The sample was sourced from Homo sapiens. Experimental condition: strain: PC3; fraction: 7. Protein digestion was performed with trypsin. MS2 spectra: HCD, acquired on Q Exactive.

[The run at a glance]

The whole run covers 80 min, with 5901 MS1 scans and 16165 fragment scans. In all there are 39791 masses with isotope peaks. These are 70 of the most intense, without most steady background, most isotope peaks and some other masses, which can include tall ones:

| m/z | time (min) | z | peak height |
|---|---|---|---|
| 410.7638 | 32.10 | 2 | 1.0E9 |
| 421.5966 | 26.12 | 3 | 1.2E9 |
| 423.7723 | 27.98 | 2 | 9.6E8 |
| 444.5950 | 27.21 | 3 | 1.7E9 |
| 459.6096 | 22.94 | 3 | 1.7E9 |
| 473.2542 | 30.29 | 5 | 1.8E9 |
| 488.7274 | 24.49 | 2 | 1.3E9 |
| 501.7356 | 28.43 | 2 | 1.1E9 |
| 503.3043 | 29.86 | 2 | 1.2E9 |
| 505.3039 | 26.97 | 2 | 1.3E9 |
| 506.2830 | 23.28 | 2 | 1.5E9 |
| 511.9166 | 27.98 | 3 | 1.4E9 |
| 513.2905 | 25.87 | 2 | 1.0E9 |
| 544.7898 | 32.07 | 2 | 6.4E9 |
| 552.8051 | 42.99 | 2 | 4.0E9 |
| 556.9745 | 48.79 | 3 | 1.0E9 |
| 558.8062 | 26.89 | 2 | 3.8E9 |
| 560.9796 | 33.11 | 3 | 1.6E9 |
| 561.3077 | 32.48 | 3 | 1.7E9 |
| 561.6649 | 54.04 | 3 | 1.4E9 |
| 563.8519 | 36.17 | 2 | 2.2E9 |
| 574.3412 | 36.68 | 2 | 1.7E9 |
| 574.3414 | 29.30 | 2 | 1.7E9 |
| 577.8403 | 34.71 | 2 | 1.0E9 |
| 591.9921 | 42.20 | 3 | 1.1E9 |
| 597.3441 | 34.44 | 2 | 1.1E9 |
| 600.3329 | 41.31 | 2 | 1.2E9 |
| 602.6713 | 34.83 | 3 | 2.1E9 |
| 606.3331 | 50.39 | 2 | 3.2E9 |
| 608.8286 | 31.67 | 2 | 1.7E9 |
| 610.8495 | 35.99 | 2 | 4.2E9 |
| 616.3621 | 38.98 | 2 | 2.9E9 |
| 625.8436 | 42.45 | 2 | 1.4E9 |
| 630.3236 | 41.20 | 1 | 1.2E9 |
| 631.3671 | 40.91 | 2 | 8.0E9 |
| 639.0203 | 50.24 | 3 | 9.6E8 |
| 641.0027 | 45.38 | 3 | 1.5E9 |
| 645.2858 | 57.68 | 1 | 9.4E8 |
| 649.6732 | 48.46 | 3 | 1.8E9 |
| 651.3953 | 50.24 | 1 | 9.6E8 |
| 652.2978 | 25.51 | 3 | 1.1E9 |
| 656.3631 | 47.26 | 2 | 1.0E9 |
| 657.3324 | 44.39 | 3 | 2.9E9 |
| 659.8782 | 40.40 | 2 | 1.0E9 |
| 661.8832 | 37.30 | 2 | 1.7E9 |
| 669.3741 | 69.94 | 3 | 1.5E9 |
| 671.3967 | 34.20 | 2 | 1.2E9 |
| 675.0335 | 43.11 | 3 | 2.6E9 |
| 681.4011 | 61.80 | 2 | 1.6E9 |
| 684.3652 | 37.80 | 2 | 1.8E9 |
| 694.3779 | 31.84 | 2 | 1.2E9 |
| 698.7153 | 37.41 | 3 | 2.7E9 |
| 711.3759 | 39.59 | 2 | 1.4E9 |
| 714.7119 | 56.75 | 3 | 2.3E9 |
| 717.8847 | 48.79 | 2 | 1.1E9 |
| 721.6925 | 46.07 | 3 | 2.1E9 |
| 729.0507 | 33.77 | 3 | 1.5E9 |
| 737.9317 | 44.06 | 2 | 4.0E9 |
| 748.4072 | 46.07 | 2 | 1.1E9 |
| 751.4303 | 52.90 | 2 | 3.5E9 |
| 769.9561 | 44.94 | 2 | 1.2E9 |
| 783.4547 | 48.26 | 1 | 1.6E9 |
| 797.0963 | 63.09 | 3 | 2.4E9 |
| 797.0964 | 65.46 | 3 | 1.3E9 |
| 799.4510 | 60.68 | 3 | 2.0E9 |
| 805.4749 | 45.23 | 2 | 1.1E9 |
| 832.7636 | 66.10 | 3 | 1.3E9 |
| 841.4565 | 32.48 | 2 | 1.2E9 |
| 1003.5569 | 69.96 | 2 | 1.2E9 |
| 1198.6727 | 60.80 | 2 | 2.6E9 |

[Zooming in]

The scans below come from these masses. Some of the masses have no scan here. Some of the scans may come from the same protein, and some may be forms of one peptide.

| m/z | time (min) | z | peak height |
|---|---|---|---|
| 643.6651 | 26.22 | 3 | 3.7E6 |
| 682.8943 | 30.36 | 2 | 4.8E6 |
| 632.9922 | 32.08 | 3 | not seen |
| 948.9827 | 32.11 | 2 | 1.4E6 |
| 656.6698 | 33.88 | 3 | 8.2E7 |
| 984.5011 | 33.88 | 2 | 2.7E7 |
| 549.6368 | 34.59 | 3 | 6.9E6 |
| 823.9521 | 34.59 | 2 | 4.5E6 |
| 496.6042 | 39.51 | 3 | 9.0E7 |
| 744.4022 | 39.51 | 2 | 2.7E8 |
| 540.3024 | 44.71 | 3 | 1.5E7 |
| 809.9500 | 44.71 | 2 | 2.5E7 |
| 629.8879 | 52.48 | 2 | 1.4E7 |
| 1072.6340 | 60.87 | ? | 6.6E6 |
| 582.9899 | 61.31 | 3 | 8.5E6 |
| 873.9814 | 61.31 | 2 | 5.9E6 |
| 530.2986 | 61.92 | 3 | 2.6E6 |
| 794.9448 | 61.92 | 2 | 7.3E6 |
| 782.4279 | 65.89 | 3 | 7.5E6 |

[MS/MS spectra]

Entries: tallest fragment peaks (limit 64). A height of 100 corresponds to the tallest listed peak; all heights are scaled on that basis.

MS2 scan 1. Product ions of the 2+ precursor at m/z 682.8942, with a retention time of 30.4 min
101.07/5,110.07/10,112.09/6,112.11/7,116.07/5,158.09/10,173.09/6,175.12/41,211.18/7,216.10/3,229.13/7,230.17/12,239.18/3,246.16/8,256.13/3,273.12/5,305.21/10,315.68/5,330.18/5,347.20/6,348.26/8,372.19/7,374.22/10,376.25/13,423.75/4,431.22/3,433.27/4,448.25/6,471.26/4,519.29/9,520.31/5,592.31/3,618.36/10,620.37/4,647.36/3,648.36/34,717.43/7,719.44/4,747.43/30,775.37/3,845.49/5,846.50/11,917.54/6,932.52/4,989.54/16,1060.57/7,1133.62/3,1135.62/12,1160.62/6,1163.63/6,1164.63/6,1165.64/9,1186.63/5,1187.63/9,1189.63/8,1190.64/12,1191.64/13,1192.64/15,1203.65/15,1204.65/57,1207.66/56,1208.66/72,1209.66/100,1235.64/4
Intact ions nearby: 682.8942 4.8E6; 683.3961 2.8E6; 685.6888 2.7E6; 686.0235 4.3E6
Peptide matches:
- (+304.21)-AGSQVVATTAR (99%)
From: FUN14 domain-containing protein 2 (FUNDC2, Q9BWH2)
Identified fragments:
101.07/5 (Q immonium),110.07/10 (?),112.09/6 (R-NH3 immonium),112.11/7 (?),116.07/5 (?),158.09/10 (y1-NH3),173.09/6 (?),175.12/41 (y1),211.18/7 (?),216.10/3 (?),229.13/7 (y2-NH3),230.17/12 (?),239.18/3 (?),246.16/8 (y2),256.13/3 (?),273.12/5 (int. GSQ),305.21/10 (intact tag),315.68/5 (?),330.18/5 (y3-NH3),347.20/6 (y3),348.26/8 (a1),372.19/7 (int. GSQV),374.22/10 (?),376.25/13 (b1),423.75/4 (?),431.22/3 (y4-NH3),433.27/4 (b2),448.25/6 (y4),471.26/4 (?),519.29/9 (y5),520.31/5 (b3),592.31/3 (?),618.36/10 (y6),620.37/4 (a4),647.36/3 (?),648.36/34 (b4),717.43/7 (y7),719.44/4 (a5),747.43/30 (b5),775.37/3 (?),845.49/5 (y8),846.50/11 (b6),917.54/6 (b7),932.52/4 (y9),989.54/16 (y10),1060.57/7 (?),1133.62/3 (?),1135.62/12 (?),1160.62/6 (?),1163.63/6 (?),1164.63/6 (?),1165.64/9 (?),1186.63/5 (?),1187.63/9 (?),1189.63/8 (?),1190.64/12 (?),1191.64/13 (?),1192.64/15 (?),1203.65/15 (?),1204.65/57 (?),1207.66/56 (?),1208.66/72 (?),1209.66/100 (?),1235.64/4 (?)

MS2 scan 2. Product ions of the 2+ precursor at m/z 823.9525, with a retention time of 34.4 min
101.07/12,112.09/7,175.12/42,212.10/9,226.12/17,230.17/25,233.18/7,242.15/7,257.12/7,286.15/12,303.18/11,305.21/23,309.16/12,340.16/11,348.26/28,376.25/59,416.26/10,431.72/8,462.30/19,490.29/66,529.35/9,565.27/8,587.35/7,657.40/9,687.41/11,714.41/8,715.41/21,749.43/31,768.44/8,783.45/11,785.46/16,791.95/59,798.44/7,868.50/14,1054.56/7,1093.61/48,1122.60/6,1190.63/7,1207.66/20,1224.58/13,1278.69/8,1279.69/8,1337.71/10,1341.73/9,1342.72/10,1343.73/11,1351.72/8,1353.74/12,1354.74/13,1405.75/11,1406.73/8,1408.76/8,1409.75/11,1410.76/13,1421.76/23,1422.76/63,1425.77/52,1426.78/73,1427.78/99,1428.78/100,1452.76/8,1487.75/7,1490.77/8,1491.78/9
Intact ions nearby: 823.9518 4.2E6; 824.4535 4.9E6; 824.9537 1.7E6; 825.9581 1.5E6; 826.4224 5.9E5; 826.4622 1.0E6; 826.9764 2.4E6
Peptide matches:
- (+304.21)-ANPQM(+15.99)QQLIQR (99%)
From: Ubiquilin-1 (UBQLN1, Q9UMX0) (or a close relative)
Identified fragments:
101.07/12 (Q immonium),112.09/7 (R-NH3 immonium),175.12/42 (y1),212.10/9 (?),226.12/17 (?),230.17/25 (?),233.18/7 (?),242.15/7 (?),257.12/7 (?),286.15/12 (y2-NH3),303.18/11 (y2),305.21/23 (intact tag),309.16/12 (?),340.16/11 (int. NPQ),348.26/28 (a1),376.25/59 (b1),416.26/10 (y3),431.72/8 (?),462.30/19 (a2),490.29/66 (b2),529.35/9 (y4),565.27/8 (?),587.35/7 (b3),657.40/9 (y5),687.41/11 (a4),714.41/8 (?),715.41/21 (b4),749.43/31 (?),768.44/8 (y6-NH3),783.45/11 (?),785.46/16 (y6),791.95/59 (p-CH4SO++),798.44/7 (b5-CH4SO),868.50/14 (y7-CH4SO),1054.56/7 (b7-CH4SO),1093.61/48 (y9-CH4SO),1122.60/6 (?),1190.63/7 (?),1207.66/20 (y10-CH4SO),1224.58/13 (?),1278.69/8 (?),1279.69/8 (?),1337.71/10 (?),1341.73/9 (?),1342.72/10 (?),1343.73/11 (?),1351.72/8 (?),1353.74/12 (?),1354.74/13 (?),1405.75/11 (?),1406.73/8 (?),1408.76/8 (?),1409.75/11 (?),1410.76/13 (?),1421.76/23 (?),1422.76/63 (?),1425.77/52 (?),1426.78/73 (?),1427.78/99 (?),1428.78/100 (?),1452.76/8 (?),1487.75/7 (?),1490.77/8 (?),1491.78/9 (?)

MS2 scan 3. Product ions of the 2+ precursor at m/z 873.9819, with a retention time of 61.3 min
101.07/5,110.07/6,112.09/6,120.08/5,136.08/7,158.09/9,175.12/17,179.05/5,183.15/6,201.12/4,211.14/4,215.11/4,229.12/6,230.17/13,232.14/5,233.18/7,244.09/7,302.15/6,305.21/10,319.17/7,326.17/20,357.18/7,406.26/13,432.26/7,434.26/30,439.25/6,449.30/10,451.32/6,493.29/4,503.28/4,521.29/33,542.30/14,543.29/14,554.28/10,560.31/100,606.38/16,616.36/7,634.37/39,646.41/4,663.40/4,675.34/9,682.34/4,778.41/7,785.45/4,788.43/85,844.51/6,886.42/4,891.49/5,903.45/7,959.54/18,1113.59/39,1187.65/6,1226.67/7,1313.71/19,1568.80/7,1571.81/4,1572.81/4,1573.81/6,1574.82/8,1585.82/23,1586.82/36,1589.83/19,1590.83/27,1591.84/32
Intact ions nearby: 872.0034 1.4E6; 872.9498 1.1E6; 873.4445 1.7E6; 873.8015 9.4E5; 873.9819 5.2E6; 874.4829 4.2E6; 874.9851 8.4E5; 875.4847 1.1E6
Peptide matches:
- (+304.21)-ESLPIDIDQLSGR (99%)
From: Oxidation resistance protein 1 (OXR1, Q8N573)
Identified fragments:
101.07/5 (Q immonium),110.07/6 (?),112.09/6 (R-NH3 immonium),120.08/5 (?),136.08/7 (?),158.09/9 (y1-NH3),175.12/17 (y1),179.05/5 (?),183.15/6 (int. LP-CO),201.12/4 (int. SL),211.14/4 (int. LP),215.11/4 (y2-NH3),229.12/6 (int. ID),230.17/13 (?),232.14/5 (y2),233.18/7 (?),244.09/7 (int. DQ),302.15/6 (y3-NH3),305.21/10 (intact tag),319.17/7 (y3),326.17/20 (int. PID),357.18/7 (int. IDQ),406.26/13 (a1),432.26/7 (y4),434.26/30 (b1),439.25/6 (int. LPID),449.30/10 (?),451.32/6 (?),493.29/4 (a2),503.28/4 (b2-H2O),521.29/33 (b2),542.30/14 (y5-H2O),543.29/14 (y5-NH3),554.28/10 (int. PIDID),560.31/100 (y5),606.38/16 (a3),616.36/7 (b3-H2O),634.37/39 (b3),646.41/4 (?),663.40/4 (?),675.34/9 (y6),682.34/4 (int. PIDIDQ),778.41/7 (?),785.45/4 (?),788.43/85 (y7),844.51/6 (b5),886.42/4 (y8-NH3),891.49/5 (?),903.45/7 (y8),959.54/18 (b6),1113.59/39 (y10),1187.65/6 (b8),1226.67/7 (y11),1313.71/19 (y12),1568.80/7 (?),1571.81/4 (?),1572.81/4 (?),1573.81/6 (?),1574.82/8 (?),1585.82/23 (?),1586.82/36 (?),1589.83/19 (?),1590.83/27 (?),1591.84/32 (?)

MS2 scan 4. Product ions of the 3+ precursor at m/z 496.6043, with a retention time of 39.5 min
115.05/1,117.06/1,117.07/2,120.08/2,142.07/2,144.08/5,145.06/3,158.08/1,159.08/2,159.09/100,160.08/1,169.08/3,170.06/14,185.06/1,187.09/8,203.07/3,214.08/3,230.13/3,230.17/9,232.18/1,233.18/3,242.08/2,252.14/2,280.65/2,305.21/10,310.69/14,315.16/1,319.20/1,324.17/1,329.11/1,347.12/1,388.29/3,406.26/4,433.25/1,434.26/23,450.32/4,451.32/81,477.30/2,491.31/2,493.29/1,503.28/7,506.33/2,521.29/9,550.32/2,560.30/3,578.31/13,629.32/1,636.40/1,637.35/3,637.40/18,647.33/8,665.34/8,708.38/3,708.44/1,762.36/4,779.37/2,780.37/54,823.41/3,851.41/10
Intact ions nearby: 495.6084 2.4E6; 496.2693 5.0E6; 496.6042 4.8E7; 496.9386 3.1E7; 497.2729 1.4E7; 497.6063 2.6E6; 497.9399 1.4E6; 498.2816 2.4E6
Peptide matches:
- (+304.21)-ESGSDAWK(+304.21) (99%)
From: Alpha-aminoadipic semialdehyde dehydrogenase (ALDH7A1, P49419)
Identified fragments:
115.05/1 (?),117.06/1 (?),117.07/2 (int. SG-CO),120.08/2 (?),142.07/2 (?),144.08/5 (?),145.06/3 (int. SG),158.08/1 (?),159.08/2 (?),159.09/100 (W immonium),160.08/1 (?),169.08/3 (?),170.06/14 (?),185.06/1 (int. SD-H2O),187.09/8 (?),203.07/3 (int. SD),214.08/3 (?),230.13/3 (?),230.17/9 (?),232.18/1 (?),233.18/3 (?),242.08/2 (?),252.14/2 (?),280.65/2 (?),305.21/10 (intact tag),310.69/14 (y2-NH3++),315.16/1 (?),319.20/1 (y2++),324.17/1 (?),329.11/1 (?),347.12/1 (int. SGSD),388.29/3 (?),406.26/4 (a1),433.25/1 (?),434.26/23 (b1),450.32/4 (?),451.32/81 (y1),477.30/2 (?),491.31/2 (?),493.29/1 (a2),503.28/7 (b2-H2O),506.33/2 (?),521.29/9 (b2),550.32/2 (a3),560.30/3 (b3-H2O),578.31/13 (b3),629.32/1 (?),636.40/1 (?),637.35/3 (a4),637.40/18 (y2),647.33/8 (b4-H2O),665.34/8 (b4),708.38/3 (?),708.44/1 (y3),762.36/4 (b5-H2O),779.37/2 (?),780.37/54 (b5),823.41/3 (a6),851.41/10 (b6)

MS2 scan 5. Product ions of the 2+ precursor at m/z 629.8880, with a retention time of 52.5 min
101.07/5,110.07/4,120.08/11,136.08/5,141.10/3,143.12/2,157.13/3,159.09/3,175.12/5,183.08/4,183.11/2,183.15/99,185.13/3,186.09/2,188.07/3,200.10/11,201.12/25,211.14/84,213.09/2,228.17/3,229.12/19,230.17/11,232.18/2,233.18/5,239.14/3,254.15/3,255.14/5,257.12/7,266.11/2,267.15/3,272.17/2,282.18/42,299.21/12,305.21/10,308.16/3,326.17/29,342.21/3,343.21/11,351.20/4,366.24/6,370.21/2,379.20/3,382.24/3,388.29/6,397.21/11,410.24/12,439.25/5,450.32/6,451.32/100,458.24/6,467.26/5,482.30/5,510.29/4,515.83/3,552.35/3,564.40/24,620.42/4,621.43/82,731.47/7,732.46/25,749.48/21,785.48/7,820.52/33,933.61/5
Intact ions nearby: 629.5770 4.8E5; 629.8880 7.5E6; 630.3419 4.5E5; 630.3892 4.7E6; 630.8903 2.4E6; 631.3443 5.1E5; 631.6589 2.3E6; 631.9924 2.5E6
Peptide matches:
- DLPLAQGIK(+304.21) (99%)
From: Alpha-aminoadipic semialdehyde dehydrogenase (ALDH7A1, P49419)
Identified fragments:
101.07/5 (Q immonium),110.07/4 (?),120.08/11 (?),136.08/5 (?),141.10/3 (?),143.12/2 (?),157.13/3 (int. LA-CO),159.09/3 (?),175.12/5 (?),183.08/4 (?),183.11/2 (?),183.15/99 (int. LP-CO),185.13/3 (int. LA),186.09/2 (int. QG),188.07/3 (?),200.10/11 (int. AQ),201.12/25 (a2),211.14/84 (int. LP),213.09/2 (?),228.17/3 (?),229.12/19 (b2),230.17/11 (?),232.18/2 (?),233.18/5 (?),239.14/3 (?),254.15/3 (?),255.14/5 (?),257.12/7 (int. AQG),266.11/2 (?),267.15/3 (?),272.17/2 (?),282.18/42 (int. PLA),299.21/12 (?),305.21/10 (intact tag),308.16/3 (b3-H2O),326.17/29 (b3),342.21/3 (?),343.21/11 (?),351.20/4 (?),366.24/6 (?),370.21/2 (int. LAQG),379.20/3 (?),382.24/3 (?),388.29/6 (?),397.21/11 (?),410.24/12 (int. PLAQ),439.25/5 (b4),450.32/6 (?),451.32/100 (y1),458.24/6 (?),467.26/5 (int. PLAQG),482.30/5 (a5),510.29/4 (b5),515.83/3 (y7++),552.35/3 (?),564.40/24 (y2),620.42/4 (?),621.43/82 (y3),731.47/7 (y4-H2O),732.46/25 (y4-NH3),749.48/21 (y4),785.48/7 (?),820.52/33 (y5),933.61/5 (y6)

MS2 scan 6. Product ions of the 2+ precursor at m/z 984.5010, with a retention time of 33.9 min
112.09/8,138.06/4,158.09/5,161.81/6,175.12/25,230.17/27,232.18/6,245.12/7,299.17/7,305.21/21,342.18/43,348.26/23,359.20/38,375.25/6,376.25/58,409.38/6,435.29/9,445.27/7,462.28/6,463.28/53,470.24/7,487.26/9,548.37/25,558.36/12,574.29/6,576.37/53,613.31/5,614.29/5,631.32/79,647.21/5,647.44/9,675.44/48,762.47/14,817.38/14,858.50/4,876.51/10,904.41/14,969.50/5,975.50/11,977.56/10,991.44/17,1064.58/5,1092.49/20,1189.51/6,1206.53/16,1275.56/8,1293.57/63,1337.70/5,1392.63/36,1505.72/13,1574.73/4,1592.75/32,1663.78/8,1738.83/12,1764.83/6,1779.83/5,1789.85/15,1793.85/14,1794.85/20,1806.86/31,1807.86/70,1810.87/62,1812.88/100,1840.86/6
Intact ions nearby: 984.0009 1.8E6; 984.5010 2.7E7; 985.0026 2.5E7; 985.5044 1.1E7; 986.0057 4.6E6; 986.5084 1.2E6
Peptide matches:
- (+304.21)-ASLVSNTSSGEGSQPSR (99%)
From: Ubiquilin-1 (UBQLN1, Q9UMX0)
Identified fragments:
112.09/8 (R-NH3 immonium),138.06/4 (?),158.09/5 (y1-NH3),161.81/6 (?),175.12/25 (y1),230.17/27 (?),232.18/6 (?),245.12/7 (y2-NH3),299.17/7 (?),305.21/21 (intact tag),342.18/43 (y3-NH3),348.26/23 (a1),359.20/38 (y3),375.25/6 (?),376.25/58 (b1),409.38/6 (?),435.29/9 (a2),445.27/7 (b2-H2O),462.28/6 (?),463.28/53 (b2),470.24/7 (y4-NH3),487.26/9 (y4),548.37/25 (a3),558.36/12 (b3-H2O),574.29/6 (y5),576.37/53 (b3),613.31/5 (y6-H2O),614.29/5 (y6-NH3),631.32/79 (y6),647.21/5 (?),647.44/9 (a4),675.44/48 (b4),762.47/14 (b5),817.38/14 (y8),858.50/4 (b6-H2O),876.51/10 (b6),904.41/14 (y9),969.50/5 (?),975.50/11 (p-H2O++),977.56/10 (b7),991.44/17 (y10),1064.58/5 (b8),1092.49/20 (y11),1189.51/6 (y12-NH3),1206.53/16 (y12),1275.56/8 (y13-H2O),1293.57/63 (y13),1337.70/5 (b11),1392.63/36 (y14),1505.72/13 (y15),1574.73/4 (y16-H2O),1592.75/32 (y16),1663.78/8 (?),1738.83/12 (?),1764.83/6 (?),1779.83/5 (?),1789.85/15 (?),1793.85/14 (?),1794.85/20 (?),1806.86/31 (?),1807.86/70 (?),1810.87/62 (?),1812.88/100 (?),1840.86/6 (?)

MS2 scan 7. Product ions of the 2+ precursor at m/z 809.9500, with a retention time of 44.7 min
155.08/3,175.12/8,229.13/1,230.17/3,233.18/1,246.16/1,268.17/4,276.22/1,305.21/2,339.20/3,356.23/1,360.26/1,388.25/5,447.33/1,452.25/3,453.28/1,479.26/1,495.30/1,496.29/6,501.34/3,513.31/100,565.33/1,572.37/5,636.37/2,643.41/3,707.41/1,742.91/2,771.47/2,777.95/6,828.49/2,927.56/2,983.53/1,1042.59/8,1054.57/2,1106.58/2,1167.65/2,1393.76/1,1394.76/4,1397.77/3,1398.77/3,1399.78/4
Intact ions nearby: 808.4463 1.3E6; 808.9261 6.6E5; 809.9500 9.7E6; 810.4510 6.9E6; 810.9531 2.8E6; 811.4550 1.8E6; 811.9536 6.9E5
Peptide matches:
- (+304.21)-M(+15.99)LAAQGVDPGLAR (99%)
From: Thymidine phosphorylase (TYMP, P19971)
Identified fragments:
155.08/3 (int. PG),175.12/8 (y1),229.13/1 (y2-NH3),230.17/3 (?),233.18/1 (?),246.16/1 (y2),268.17/4 (int. PGL),276.22/1 (?),305.21/2 (intact tag),339.20/3 (int. PGLA),356.23/1 (?),360.26/1 (?),388.25/5 (?),447.33/1 (?),452.25/3 (b1),453.28/1 (?),479.26/1 (?),495.30/1 (?),496.29/6 (y5-NH3),501.34/3 (b2-CH4SO),513.31/100 (y5),565.33/1 (b2),572.37/5 (b3-CH4SO),636.37/2 (b3),643.41/3 (b4-CH4SO),707.41/1 (b4),742.91/2 (?),771.47/2 (b5-CH4SO),777.95/6 (p-CH4SO++),828.49/2 (b6-CH4SO),927.56/2 (b7-CH4SO),983.53/1 (y10),1042.59/8 (b8-CH4SO),1054.57/2 (y11),1106.58/2 (b8),1167.65/2 (y12),1393.76/1 (?),1394.76/4 (?),1397.77/3 (?),1398.77/3 (?),1399.78/4 (?)

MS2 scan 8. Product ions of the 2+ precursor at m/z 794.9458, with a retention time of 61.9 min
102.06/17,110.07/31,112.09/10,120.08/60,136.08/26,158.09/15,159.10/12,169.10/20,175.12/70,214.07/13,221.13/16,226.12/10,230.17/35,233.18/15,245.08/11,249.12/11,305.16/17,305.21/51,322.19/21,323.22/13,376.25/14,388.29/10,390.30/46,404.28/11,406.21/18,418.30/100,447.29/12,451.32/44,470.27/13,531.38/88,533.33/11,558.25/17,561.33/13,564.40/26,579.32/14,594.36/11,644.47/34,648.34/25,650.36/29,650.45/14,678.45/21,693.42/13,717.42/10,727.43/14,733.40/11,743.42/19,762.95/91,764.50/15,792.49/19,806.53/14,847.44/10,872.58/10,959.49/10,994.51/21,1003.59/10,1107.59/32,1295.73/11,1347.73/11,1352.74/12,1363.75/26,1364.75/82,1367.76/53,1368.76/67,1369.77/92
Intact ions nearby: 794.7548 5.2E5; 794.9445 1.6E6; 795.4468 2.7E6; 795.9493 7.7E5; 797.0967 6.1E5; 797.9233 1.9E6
Peptide matches:
- (+304.21)-LLFNM(+15.99)AGVTFR (99%)
From: Deoxycytidylate deaminase (DCTD, P32321)
Identified fragments:
102.06/17 (?),110.07/31 (?),112.09/10 (R-NH3 immonium),120.08/60 (F immonium),136.08/26 (?),158.09/15 (y1-NH3),159.10/12 (?),169.10/20 (?),175.12/70 (y1),214.07/13 (?),221.13/16 (?),226.12/10 (?),230.17/35 (?),233.18/15 (?),245.08/11 (?),249.12/11 (?),305.16/17 (y2-NH3),305.21/51 (intact tag),322.19/21 (y2),323.22/13 (?),376.25/14 (?),388.29/10 (?),390.30/46 (a1),404.28/11 (?),406.21/18 (y3-NH3),418.30/100 (b1),447.29/12 (?),451.32/44 (?),470.27/13 (?),531.38/88 (b2),533.33/11 (?),558.25/17 (?),561.33/13 (?),564.40/26 (?),579.32/14 (y5),594.36/11 (?),644.47/34 (?),648.34/25 (?),650.36/29 (y6),650.45/14 (a3),678.45/21 (b3),693.42/13 (?),717.42/10 (?),727.43/14 (?),733.40/11 (y7-CH4SO),743.42/19 (?),762.95/91 (p-CH4SO++),764.50/15 (a4),792.49/19 (b4),806.53/14 (?),847.44/10 (y8-CH4SO),872.58/10 (?),959.49/10 (?),994.51/21 (y9-CH4SO),1003.59/10 (b7-CH4SO),1107.59/32 (y10-CH4SO),1295.73/11 (?),1347.73/11 (?),1352.74/12 (?),1363.75/26 (?),1364.75/82 (?),1367.76/53 (?),1368.76/67 (?),1369.77/92 (?)

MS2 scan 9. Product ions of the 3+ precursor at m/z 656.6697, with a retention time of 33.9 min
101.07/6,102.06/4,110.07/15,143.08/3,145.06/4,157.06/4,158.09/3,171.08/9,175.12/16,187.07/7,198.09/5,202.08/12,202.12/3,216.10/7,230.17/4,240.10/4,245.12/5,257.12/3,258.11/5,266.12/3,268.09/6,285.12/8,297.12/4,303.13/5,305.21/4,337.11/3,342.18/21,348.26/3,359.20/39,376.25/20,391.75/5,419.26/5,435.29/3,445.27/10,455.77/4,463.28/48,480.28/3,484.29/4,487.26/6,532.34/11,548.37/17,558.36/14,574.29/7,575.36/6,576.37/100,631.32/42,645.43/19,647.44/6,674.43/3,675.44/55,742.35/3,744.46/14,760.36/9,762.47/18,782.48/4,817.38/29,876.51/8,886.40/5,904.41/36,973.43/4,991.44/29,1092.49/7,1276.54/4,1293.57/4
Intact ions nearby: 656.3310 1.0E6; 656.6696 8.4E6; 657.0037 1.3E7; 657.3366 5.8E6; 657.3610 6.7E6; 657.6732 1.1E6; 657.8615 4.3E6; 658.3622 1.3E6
The same neutral mass as scan 6, in a different charge state and at about the same time. Shared peaks include scan 6's y4, y5, y6, y8, y9, y10, y11 and y13.
Peptide matches:
- (+304.21)-ASLVSNTSSGEGSQPSR (99%)
From: Ubiquilin-1 (UBQLN1, Q9UMX0)
Identified fragments:
101.07/6 (Q immonium),102.06/4 (E immonium),110.07/15 (?),143.08/3 (?),145.06/4 (int. SG),157.06/4 (?),158.09/3 (y1-NH3),171.08/9 (?),175.12/16 (y1),187.07/7 (int. GE),198.09/5 (int. NT-H2O),202.08/12 (int. SN),202.12/3 (?),216.10/7 (int. NT),230.17/4 (?),240.10/4 (?),245.12/5 (y2-NH3),257.12/3 (?),258.11/5 (?),266.12/3 (?),268.09/6 (?),285.12/8 (int. SNT-H2O),297.12/4 (?),303.13/5 (int. SNT),305.21/4 (intact tag),337.11/3 (?),342.18/21 (y3-NH3),348.26/3 (a1),359.20/39 (y3),376.25/20 (b1),391.75/5 (?),419.26/5 (?),435.29/3 (a2),445.27/10 (b2-H2O),455.77/4 (?),463.28/48 (b2),480.28/3 (?),484.29/4 (?),487.26/6 (y4),532.34/11 (?),548.37/17 (a3),558.36/14 (b3-H2O),574.29/7 (y5),575.36/6 (?),576.37/100 (b3),631.32/42 (y6),645.43/19 (?),647.44/6 (a4),674.43/3 (?),675.44/55 (b4),742.35/3 (y7-H2O),744.46/14 (b5-H2O),760.36/9 (y7),762.47/18 (b5),782.48/4 (?),817.38/29 (y8),876.51/8 (b6),886.40/5 (y9-H2O),904.41/36 (y9),973.43/4 (y10-H2O),991.44/29 (y10),1092.49/7 (y11),1276.54/4 (y13-NH3),1293.57/4 (y13)

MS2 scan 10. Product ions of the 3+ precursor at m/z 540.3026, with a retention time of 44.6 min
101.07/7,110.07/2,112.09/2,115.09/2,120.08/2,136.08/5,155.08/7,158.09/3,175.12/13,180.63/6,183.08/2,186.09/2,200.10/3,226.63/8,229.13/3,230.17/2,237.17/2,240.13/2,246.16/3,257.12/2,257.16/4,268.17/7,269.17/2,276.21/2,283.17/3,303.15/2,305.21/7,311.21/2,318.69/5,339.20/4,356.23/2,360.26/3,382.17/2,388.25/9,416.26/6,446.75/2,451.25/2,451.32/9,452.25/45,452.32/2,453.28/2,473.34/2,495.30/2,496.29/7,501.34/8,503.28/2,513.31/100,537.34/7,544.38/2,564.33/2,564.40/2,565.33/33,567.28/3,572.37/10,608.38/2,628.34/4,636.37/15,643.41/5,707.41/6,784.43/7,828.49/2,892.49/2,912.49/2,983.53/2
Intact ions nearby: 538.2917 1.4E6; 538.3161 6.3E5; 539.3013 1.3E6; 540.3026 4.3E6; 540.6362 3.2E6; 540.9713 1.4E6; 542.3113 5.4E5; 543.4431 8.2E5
The same neutral mass as scan 7, at another charge and at about the same time. Recurring here: scan 7's b1, b2, b3, b4, y1, y2, y5 and y10.
Peptide matches:
- (+304.21)-M(+15.99)LAAQGVDPGLAR (99%)
From: Thymidine phosphorylase (TYMP, P19971)
Identified fragments:
101.07/7 (Q immonium),110.07/2 (?),112.09/2 (R-NH3 immonium),115.09/2 (?),120.08/2 (?),136.08/5 (?),155.08/7 (int. PG),158.09/3 (y1-NH3),175.12/13 (y1),180.63/6 (?),183.08/2 (?),186.09/2 (int. QG),200.10/3 (int. AQ),226.63/8 (?),229.13/3 (y2-NH3),230.17/2 (?),237.17/2 (?),240.13/2 (?),246.16/3 (y2),257.12/2 (int. AQG),257.16/4 (y5++),268.17/7 (int. PGL),269.17/2 (?),276.21/2 (?),283.17/3 (?),303.15/2 (?),305.21/7 (intact tag),311.21/2 (?),318.69/5 (?),339.20/4 (int. PGLA),356.23/2 (?),360.26/3 (?),382.17/2 (?),388.25/9 (?),416.26/6 (y4),446.75/2 (?),451.25/2 (?),451.32/9 (?),452.25/45 (b1),452.32/2 (?),453.28/2 (?),473.34/2 (?),495.30/2 (?),496.29/7 (y5-NH3),501.34/8 (b2-CH4SO),503.28/2 (?),513.31/100 (y5),537.34/7 (a2),544.38/2 (?),564.33/2 (?),564.40/2 (?),565.33/33 (b2),567.28/3 (?),572.37/10 (b3-CH4SO),608.38/2 (a3),628.34/4 (y6),636.37/15 (b3),643.41/5 (b4-CH4SO),707.41/6 (b4),784.43/7 (y8),828.49/2 (b6-CH4SO),892.49/2 (b6),912.49/2 (y9),983.53/2 (y10)

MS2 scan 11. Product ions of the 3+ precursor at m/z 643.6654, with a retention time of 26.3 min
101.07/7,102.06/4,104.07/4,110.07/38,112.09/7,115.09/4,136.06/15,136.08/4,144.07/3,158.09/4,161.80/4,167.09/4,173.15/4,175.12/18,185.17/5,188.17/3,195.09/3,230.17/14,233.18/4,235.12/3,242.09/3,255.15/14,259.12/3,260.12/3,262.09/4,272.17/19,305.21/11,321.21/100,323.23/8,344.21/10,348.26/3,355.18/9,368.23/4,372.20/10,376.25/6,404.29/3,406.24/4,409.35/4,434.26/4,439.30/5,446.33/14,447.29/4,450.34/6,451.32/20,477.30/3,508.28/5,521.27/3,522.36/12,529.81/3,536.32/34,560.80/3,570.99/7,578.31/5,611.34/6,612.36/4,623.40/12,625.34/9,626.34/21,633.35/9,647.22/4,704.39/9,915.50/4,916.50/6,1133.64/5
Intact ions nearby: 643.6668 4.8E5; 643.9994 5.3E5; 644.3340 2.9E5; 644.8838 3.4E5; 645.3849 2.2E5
Peptide matches:
- (+304.21)-VNDAM(+15.99)NM(+15.99)GHTAK(+304.21) (65%)
From: Ubiquinone biosynthesis protein COQ9, mitochondrial (COQ9, O75208), if the peptide is right
Identified fragments:
101.07/7 (?),102.06/4 (?),104.07/4 (?),110.07/38 (H immonium),112.09/7 (?),115.09/4 (?),136.06/15 (?),136.08/4 (?),144.07/3 (?),158.09/4 (?),161.80/4 (?),167.09/4 (?),173.15/4 (?),175.12/18 (?),185.17/5 (?),188.17/3 (?),195.09/3 (?),230.17/14 (?),233.18/4 (?),235.12/3 (?),242.09/3 (?),255.15/14 (?),259.12/3 (?),260.12/3 (?),262.09/4 (?),272.17/19 (?),305.21/11 (intact tag),321.21/100 (?),323.23/8 (?),344.21/10 (?),348.26/3 (?),355.18/9 (?),368.23/4 (?),372.20/10 (?),376.25/6 (?),404.29/3 (b1),406.24/4 (?),409.35/4 (?),434.26/4 (?),439.30/5 (?),446.33/14 (?),447.29/4 (?),450.34/6 (?),451.32/20 (y1),477.30/3 (?),508.28/5 (?),521.27/3 (?),522.36/12 (y2),529.81/3 (?),536.32/34 (?),560.80/3 (?),570.99/7 (?),578.31/5 (?),611.34/6 (?),612.36/4 (?),623.40/12 (y3),625.34/9 (?),626.34/21 (?),633.35/9 (b3),647.22/4 (?),704.39/9 (b4),915.50/4 (?),916.50/6 (?),1133.64/5 (?)

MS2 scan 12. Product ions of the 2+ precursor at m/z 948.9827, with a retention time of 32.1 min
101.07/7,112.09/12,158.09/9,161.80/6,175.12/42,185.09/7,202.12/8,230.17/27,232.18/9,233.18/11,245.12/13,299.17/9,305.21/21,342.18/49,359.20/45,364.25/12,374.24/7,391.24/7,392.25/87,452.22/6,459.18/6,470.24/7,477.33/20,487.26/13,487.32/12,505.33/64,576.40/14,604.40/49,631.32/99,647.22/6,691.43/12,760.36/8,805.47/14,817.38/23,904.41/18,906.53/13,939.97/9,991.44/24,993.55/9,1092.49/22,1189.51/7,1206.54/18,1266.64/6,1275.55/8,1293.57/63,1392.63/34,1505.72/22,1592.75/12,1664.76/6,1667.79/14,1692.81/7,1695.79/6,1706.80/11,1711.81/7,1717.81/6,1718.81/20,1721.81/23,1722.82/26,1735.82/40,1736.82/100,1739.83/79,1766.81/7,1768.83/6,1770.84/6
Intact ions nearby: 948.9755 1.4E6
Against scan 9, this peptide measures about 71.04 Da lighter. Shared peaks include that scan's y4, y6, y7, y8, y9, y10, y11 and y13. Shifted by that mass: scan 9's b2 to 392.25 (b1 here), b3 to 505.33 (b2 here), b4 to 604.40 (b3 here), b5 to 691.43 (b4 here), b6 to 805.47 (b5 here).
Peptide matches:
- (+304.21)-SLVSNTSSGEGSQPSR (99%)
From: Ubiquilin-1 (UBQLN1, Q9UMX0)
Identified fragments:
101.07/7 (Q immonium),112.09/12 (R-NH3 immonium),158.09/9 (y1-NH3),161.80/6 (?),175.12/42 (y1),185.09/7 (int. PS),202.12/8 (?),230.17/27 (?),232.18/9 (?),233.18/11 (?),245.12/13 (y2-NH3),299.17/9 (?),305.21/21 (intact tag),342.18/49 (y3-NH3),359.20/45 (y3),364.25/12 (a1),374.24/7 (?),391.24/7 (?),392.25/87 (b1),452.22/6 (?),459.18/6 (?),470.24/7 (y4-NH3),477.33/20 (a2),487.26/13 (y4),487.32/12 (b2-H2O),505.33/64 (b2),576.40/14 (a3),604.40/49 (b3),631.32/99 (y6),647.22/6 (?),691.43/12 (b4),760.36/8 (y7),805.47/14 (b5),817.38/23 (y8),904.41/18 (y9),906.53/13 (b6),939.97/9 (p-H2O++),991.44/24 (y10),993.55/9 (b7),1092.49/22 (y11),1189.51/7 (y12-NH3),1206.54/18 (y12),1266.64/6 (b10),1275.55/8 (y13-H2O),1293.57/63 (y13),1392.63/34 (y14),1505.72/22 (y15),1592.75/12 (?),1664.76/6 (?),1667.79/14 (?),1692.81/7 (?),1695.79/6 (?),1706.80/11 (?),1711.81/7 (?),1717.81/6 (?),1718.81/20 (?),1721.81/23 (?),1722.82/26 (?),1735.82/40 (?),1736.82/100 (?),1739.83/79 (?),1766.81/7 (?),1768.83/6 (?),1770.84/6 (?)

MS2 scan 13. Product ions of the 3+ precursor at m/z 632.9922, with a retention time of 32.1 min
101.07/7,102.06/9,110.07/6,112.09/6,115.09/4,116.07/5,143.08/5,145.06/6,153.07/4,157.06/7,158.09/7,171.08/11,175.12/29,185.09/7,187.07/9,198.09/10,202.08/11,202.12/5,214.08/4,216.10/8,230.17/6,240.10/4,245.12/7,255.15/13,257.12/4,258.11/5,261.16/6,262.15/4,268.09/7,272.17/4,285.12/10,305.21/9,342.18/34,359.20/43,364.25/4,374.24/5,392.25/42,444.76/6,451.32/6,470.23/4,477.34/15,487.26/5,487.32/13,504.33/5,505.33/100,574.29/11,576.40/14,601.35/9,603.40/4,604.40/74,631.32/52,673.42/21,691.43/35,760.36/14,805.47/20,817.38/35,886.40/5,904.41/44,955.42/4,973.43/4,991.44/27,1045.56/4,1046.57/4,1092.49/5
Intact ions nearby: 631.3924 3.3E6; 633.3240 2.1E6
Same neutral mass as scan 12, at another charge and at about the same time. Shared peaks include that scan's y3, y4, y6, y7, y8, y9, y10 and y11.
Peptide matches:
- (+304.21)-SLVSNTSSGEGSQPSR (99%)
From: Ubiquilin-1 (UBQLN1, Q9UMX0)
Identified fragments:
101.07/7 (Q immonium),102.06/9 (E immonium),110.07/6 (?),112.09/6 (R-NH3 immonium),115.09/4 (?),116.07/5 (?),143.08/5 (?),145.06/6 (int. SG),153.07/4 (?),157.06/7 (?),158.09/7 (y1-NH3),171.08/11 (?),175.12/29 (y1),185.09/7 (int. PS),187.07/9 (int. GE),198.09/10 (int. NT-H2O),202.08/11 (int. SN),202.12/5 (?),214.08/4 (?),216.10/8 (int. NT),230.17/6 (?),240.10/4 (?),245.12/7 (y2-NH3),255.15/13 (?),257.12/4 (?),258.11/5 (?),261.16/6 (?),262.15/4 (y2),268.09/7 (?),272.17/4 (?),285.12/10 (?),305.21/9 (intact tag),342.18/34 (y3-NH3),359.20/43 (y3),364.25/4 (a1),374.24/5 (?),392.25/42 (b1),444.76/6 (?),451.32/6 (?),470.23/4 (y4-NH3),477.34/15 (a2),487.26/5 (y4),487.32/13 (b2-H2O),504.33/5 (?),505.33/100 (b2),574.29/11 (y5),576.40/14 (a3),601.35/9 (?),603.40/4 (?),604.40/74 (b3),631.32/52 (y6),673.42/21 (b4-H2O),691.43/35 (b4),760.36/14 (y7),805.47/20 (b5),817.38/35 (y8),886.40/5 (y9-H2O),904.41/44 (y9),955.42/4 (?),973.43/4 (y10-H2O),991.44/27 (y10),1045.56/4 (?),1046.57/4 (?),1092.49/5 (y11)

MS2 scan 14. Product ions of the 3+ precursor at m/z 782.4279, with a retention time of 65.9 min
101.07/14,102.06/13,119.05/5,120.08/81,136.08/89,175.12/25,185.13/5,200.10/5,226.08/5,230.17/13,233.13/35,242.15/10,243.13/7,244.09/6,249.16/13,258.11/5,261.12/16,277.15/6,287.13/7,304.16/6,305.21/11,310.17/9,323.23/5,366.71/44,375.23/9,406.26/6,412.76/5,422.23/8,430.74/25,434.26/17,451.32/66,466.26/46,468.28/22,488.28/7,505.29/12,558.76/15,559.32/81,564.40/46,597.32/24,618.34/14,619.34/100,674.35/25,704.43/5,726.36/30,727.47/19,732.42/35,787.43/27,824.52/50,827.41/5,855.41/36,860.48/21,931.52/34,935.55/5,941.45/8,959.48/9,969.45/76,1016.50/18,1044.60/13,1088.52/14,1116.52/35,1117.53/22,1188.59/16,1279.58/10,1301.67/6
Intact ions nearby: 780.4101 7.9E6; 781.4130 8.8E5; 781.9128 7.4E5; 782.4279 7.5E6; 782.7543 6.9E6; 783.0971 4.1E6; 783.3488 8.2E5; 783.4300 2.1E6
Peptide matches:
- (+304.21)-EANLQALIATGGDIN(+0.98)AAIER (99%)
From: Ubiquilin-1 (UBQLN1, Q9UMX0) (or a close relative)
Identified fragments:
101.07/14 (Q immonium),102.06/13 (E immonium),119.05/5 (?),120.08/81 (?),136.08/89 (?),175.12/25 (y1),185.13/5 (?),200.10/5 (?),226.08/5 (?),230.17/13 (?),233.13/35 (?),242.15/10 (?),243.13/7 (?),244.09/6 (?),249.16/13 (?),258.11/5 (int. N(+0.98)AA),261.12/16 (?),277.15/6 (?),287.13/7 (y2-NH3),304.16/6 (y2),305.21/11 (intact tag),310.17/9 (?),323.23/5 (?),366.71/44 (?),375.23/9 (?),406.26/6 (a1),412.76/5 (?),422.23/8 (?),430.74/25 (?),434.26/17 (b1),451.32/66 (?),466.26/46 (?),468.28/22 (?),488.28/7 (y4),505.29/12 (b2),558.76/15 (?),559.32/81 (y5),564.40/46 (?),597.32/24 (?),618.34/14 (?),619.34/100 (b3),674.35/25 (y6),704.43/5 (a4),726.36/30 (?),727.47/19 (?),732.42/35 (b4),787.43/27 (y7),824.52/50 (?),827.41/5 (?),855.41/36 (?),860.48/21 (b5),931.52/34 (b6),935.55/5 (?),941.45/8 (?),959.48/9 (y9),969.45/76 (?),1016.50/18 (y10),1044.60/13 (b7),1088.52/14 (?),1116.52/35 (?),1117.53/22 (?),1188.59/16 (y12),1279.58/10 (?),1301.67/6 (y13)

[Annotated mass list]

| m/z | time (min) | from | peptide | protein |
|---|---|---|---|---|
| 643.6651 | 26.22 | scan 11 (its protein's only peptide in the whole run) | (+304.21)-VNDAM(+15.99)NM(+15.99)GHTAK(+304.21) (uncertain) | COQ9, if the peptide is right (rests on one peptide) |
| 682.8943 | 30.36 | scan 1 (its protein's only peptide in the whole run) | (+304.21)-AGSQVVATTAR | FUNDC2 (rests on one peptide) |
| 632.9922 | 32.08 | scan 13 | (+304.21)-SLVSNTSSGEGSQPSR | UBQLN1 |
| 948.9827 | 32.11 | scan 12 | (+304.21)-SLVSNTSSGEGSQPSR | UBQLN1 |
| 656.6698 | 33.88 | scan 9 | (+304.21)-ASLVSNTSSGEGSQPSR | UBQLN1 |
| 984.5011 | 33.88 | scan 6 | (+304.21)-ASLVSNTSSGEGSQPSR | UBQLN1 |
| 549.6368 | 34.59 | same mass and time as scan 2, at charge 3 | (+304.21)-ANPQM(+15.99)QQLIQR | UBQLN1 (or a close relative) |
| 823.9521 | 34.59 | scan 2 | (+304.21)-ANPQM(+15.99)QQLIQR | UBQLN1 (or a close relative) |
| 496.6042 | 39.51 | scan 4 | (+304.21)-ESGSDAWK(+304.21) | ALDH7A1 |
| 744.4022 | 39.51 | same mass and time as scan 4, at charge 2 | (+304.21)-ESGSDAWK(+304.21) | ALDH7A1 |
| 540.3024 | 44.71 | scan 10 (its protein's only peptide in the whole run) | (+304.21)-M(+15.99)LAAQGVDPGLAR | TYMP (rests on one peptide) |
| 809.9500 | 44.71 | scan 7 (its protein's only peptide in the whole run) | (+304.21)-M(+15.99)LAAQGVDPGLAR | TYMP (rests on one peptide) |
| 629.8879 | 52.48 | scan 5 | DLPLAQGIK(+304.21) | ALDH7A1 |
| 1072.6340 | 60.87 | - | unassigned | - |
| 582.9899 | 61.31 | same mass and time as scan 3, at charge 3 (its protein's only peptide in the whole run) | (+304.21)-ESLPIDIDQLSGR | OXR1 (rests on one peptide) |
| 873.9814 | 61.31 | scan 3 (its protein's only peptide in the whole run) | (+304.21)-ESLPIDIDQLSGR | OXR1 (rests on one peptide) |
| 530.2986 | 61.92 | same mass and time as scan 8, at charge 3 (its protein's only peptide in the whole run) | (+304.21)-LLFNM(+15.99)AGVTFR | DCTD (rests on one peptide) |
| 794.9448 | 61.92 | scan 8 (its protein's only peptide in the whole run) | (+304.21)-LLFNM(+15.99)AGVTFR | DCTD (rests on one peptide) |
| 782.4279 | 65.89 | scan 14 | (+304.21)-EANLQALIATGGDIN(+0.98)AAIER | UBQLN1 (or a close relative) |

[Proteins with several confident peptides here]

- Scans 2, 6, 9, 12, 13 and 14: 4 peptides of Ubiquilin-1 (UBQLN1, Q9UMX0). These scans cover residues 211-221, 297-313 and 563-582 of its 589 residues. 2 of the peptides could also come from a close relative.
- Scans 4 and 5: 2 peptides of Alpha-aminoadipic semialdehyde dehydrogenase (ALDH7A1, P49419). These scans cover residues 507-514 and 529-537 of its 539 residues.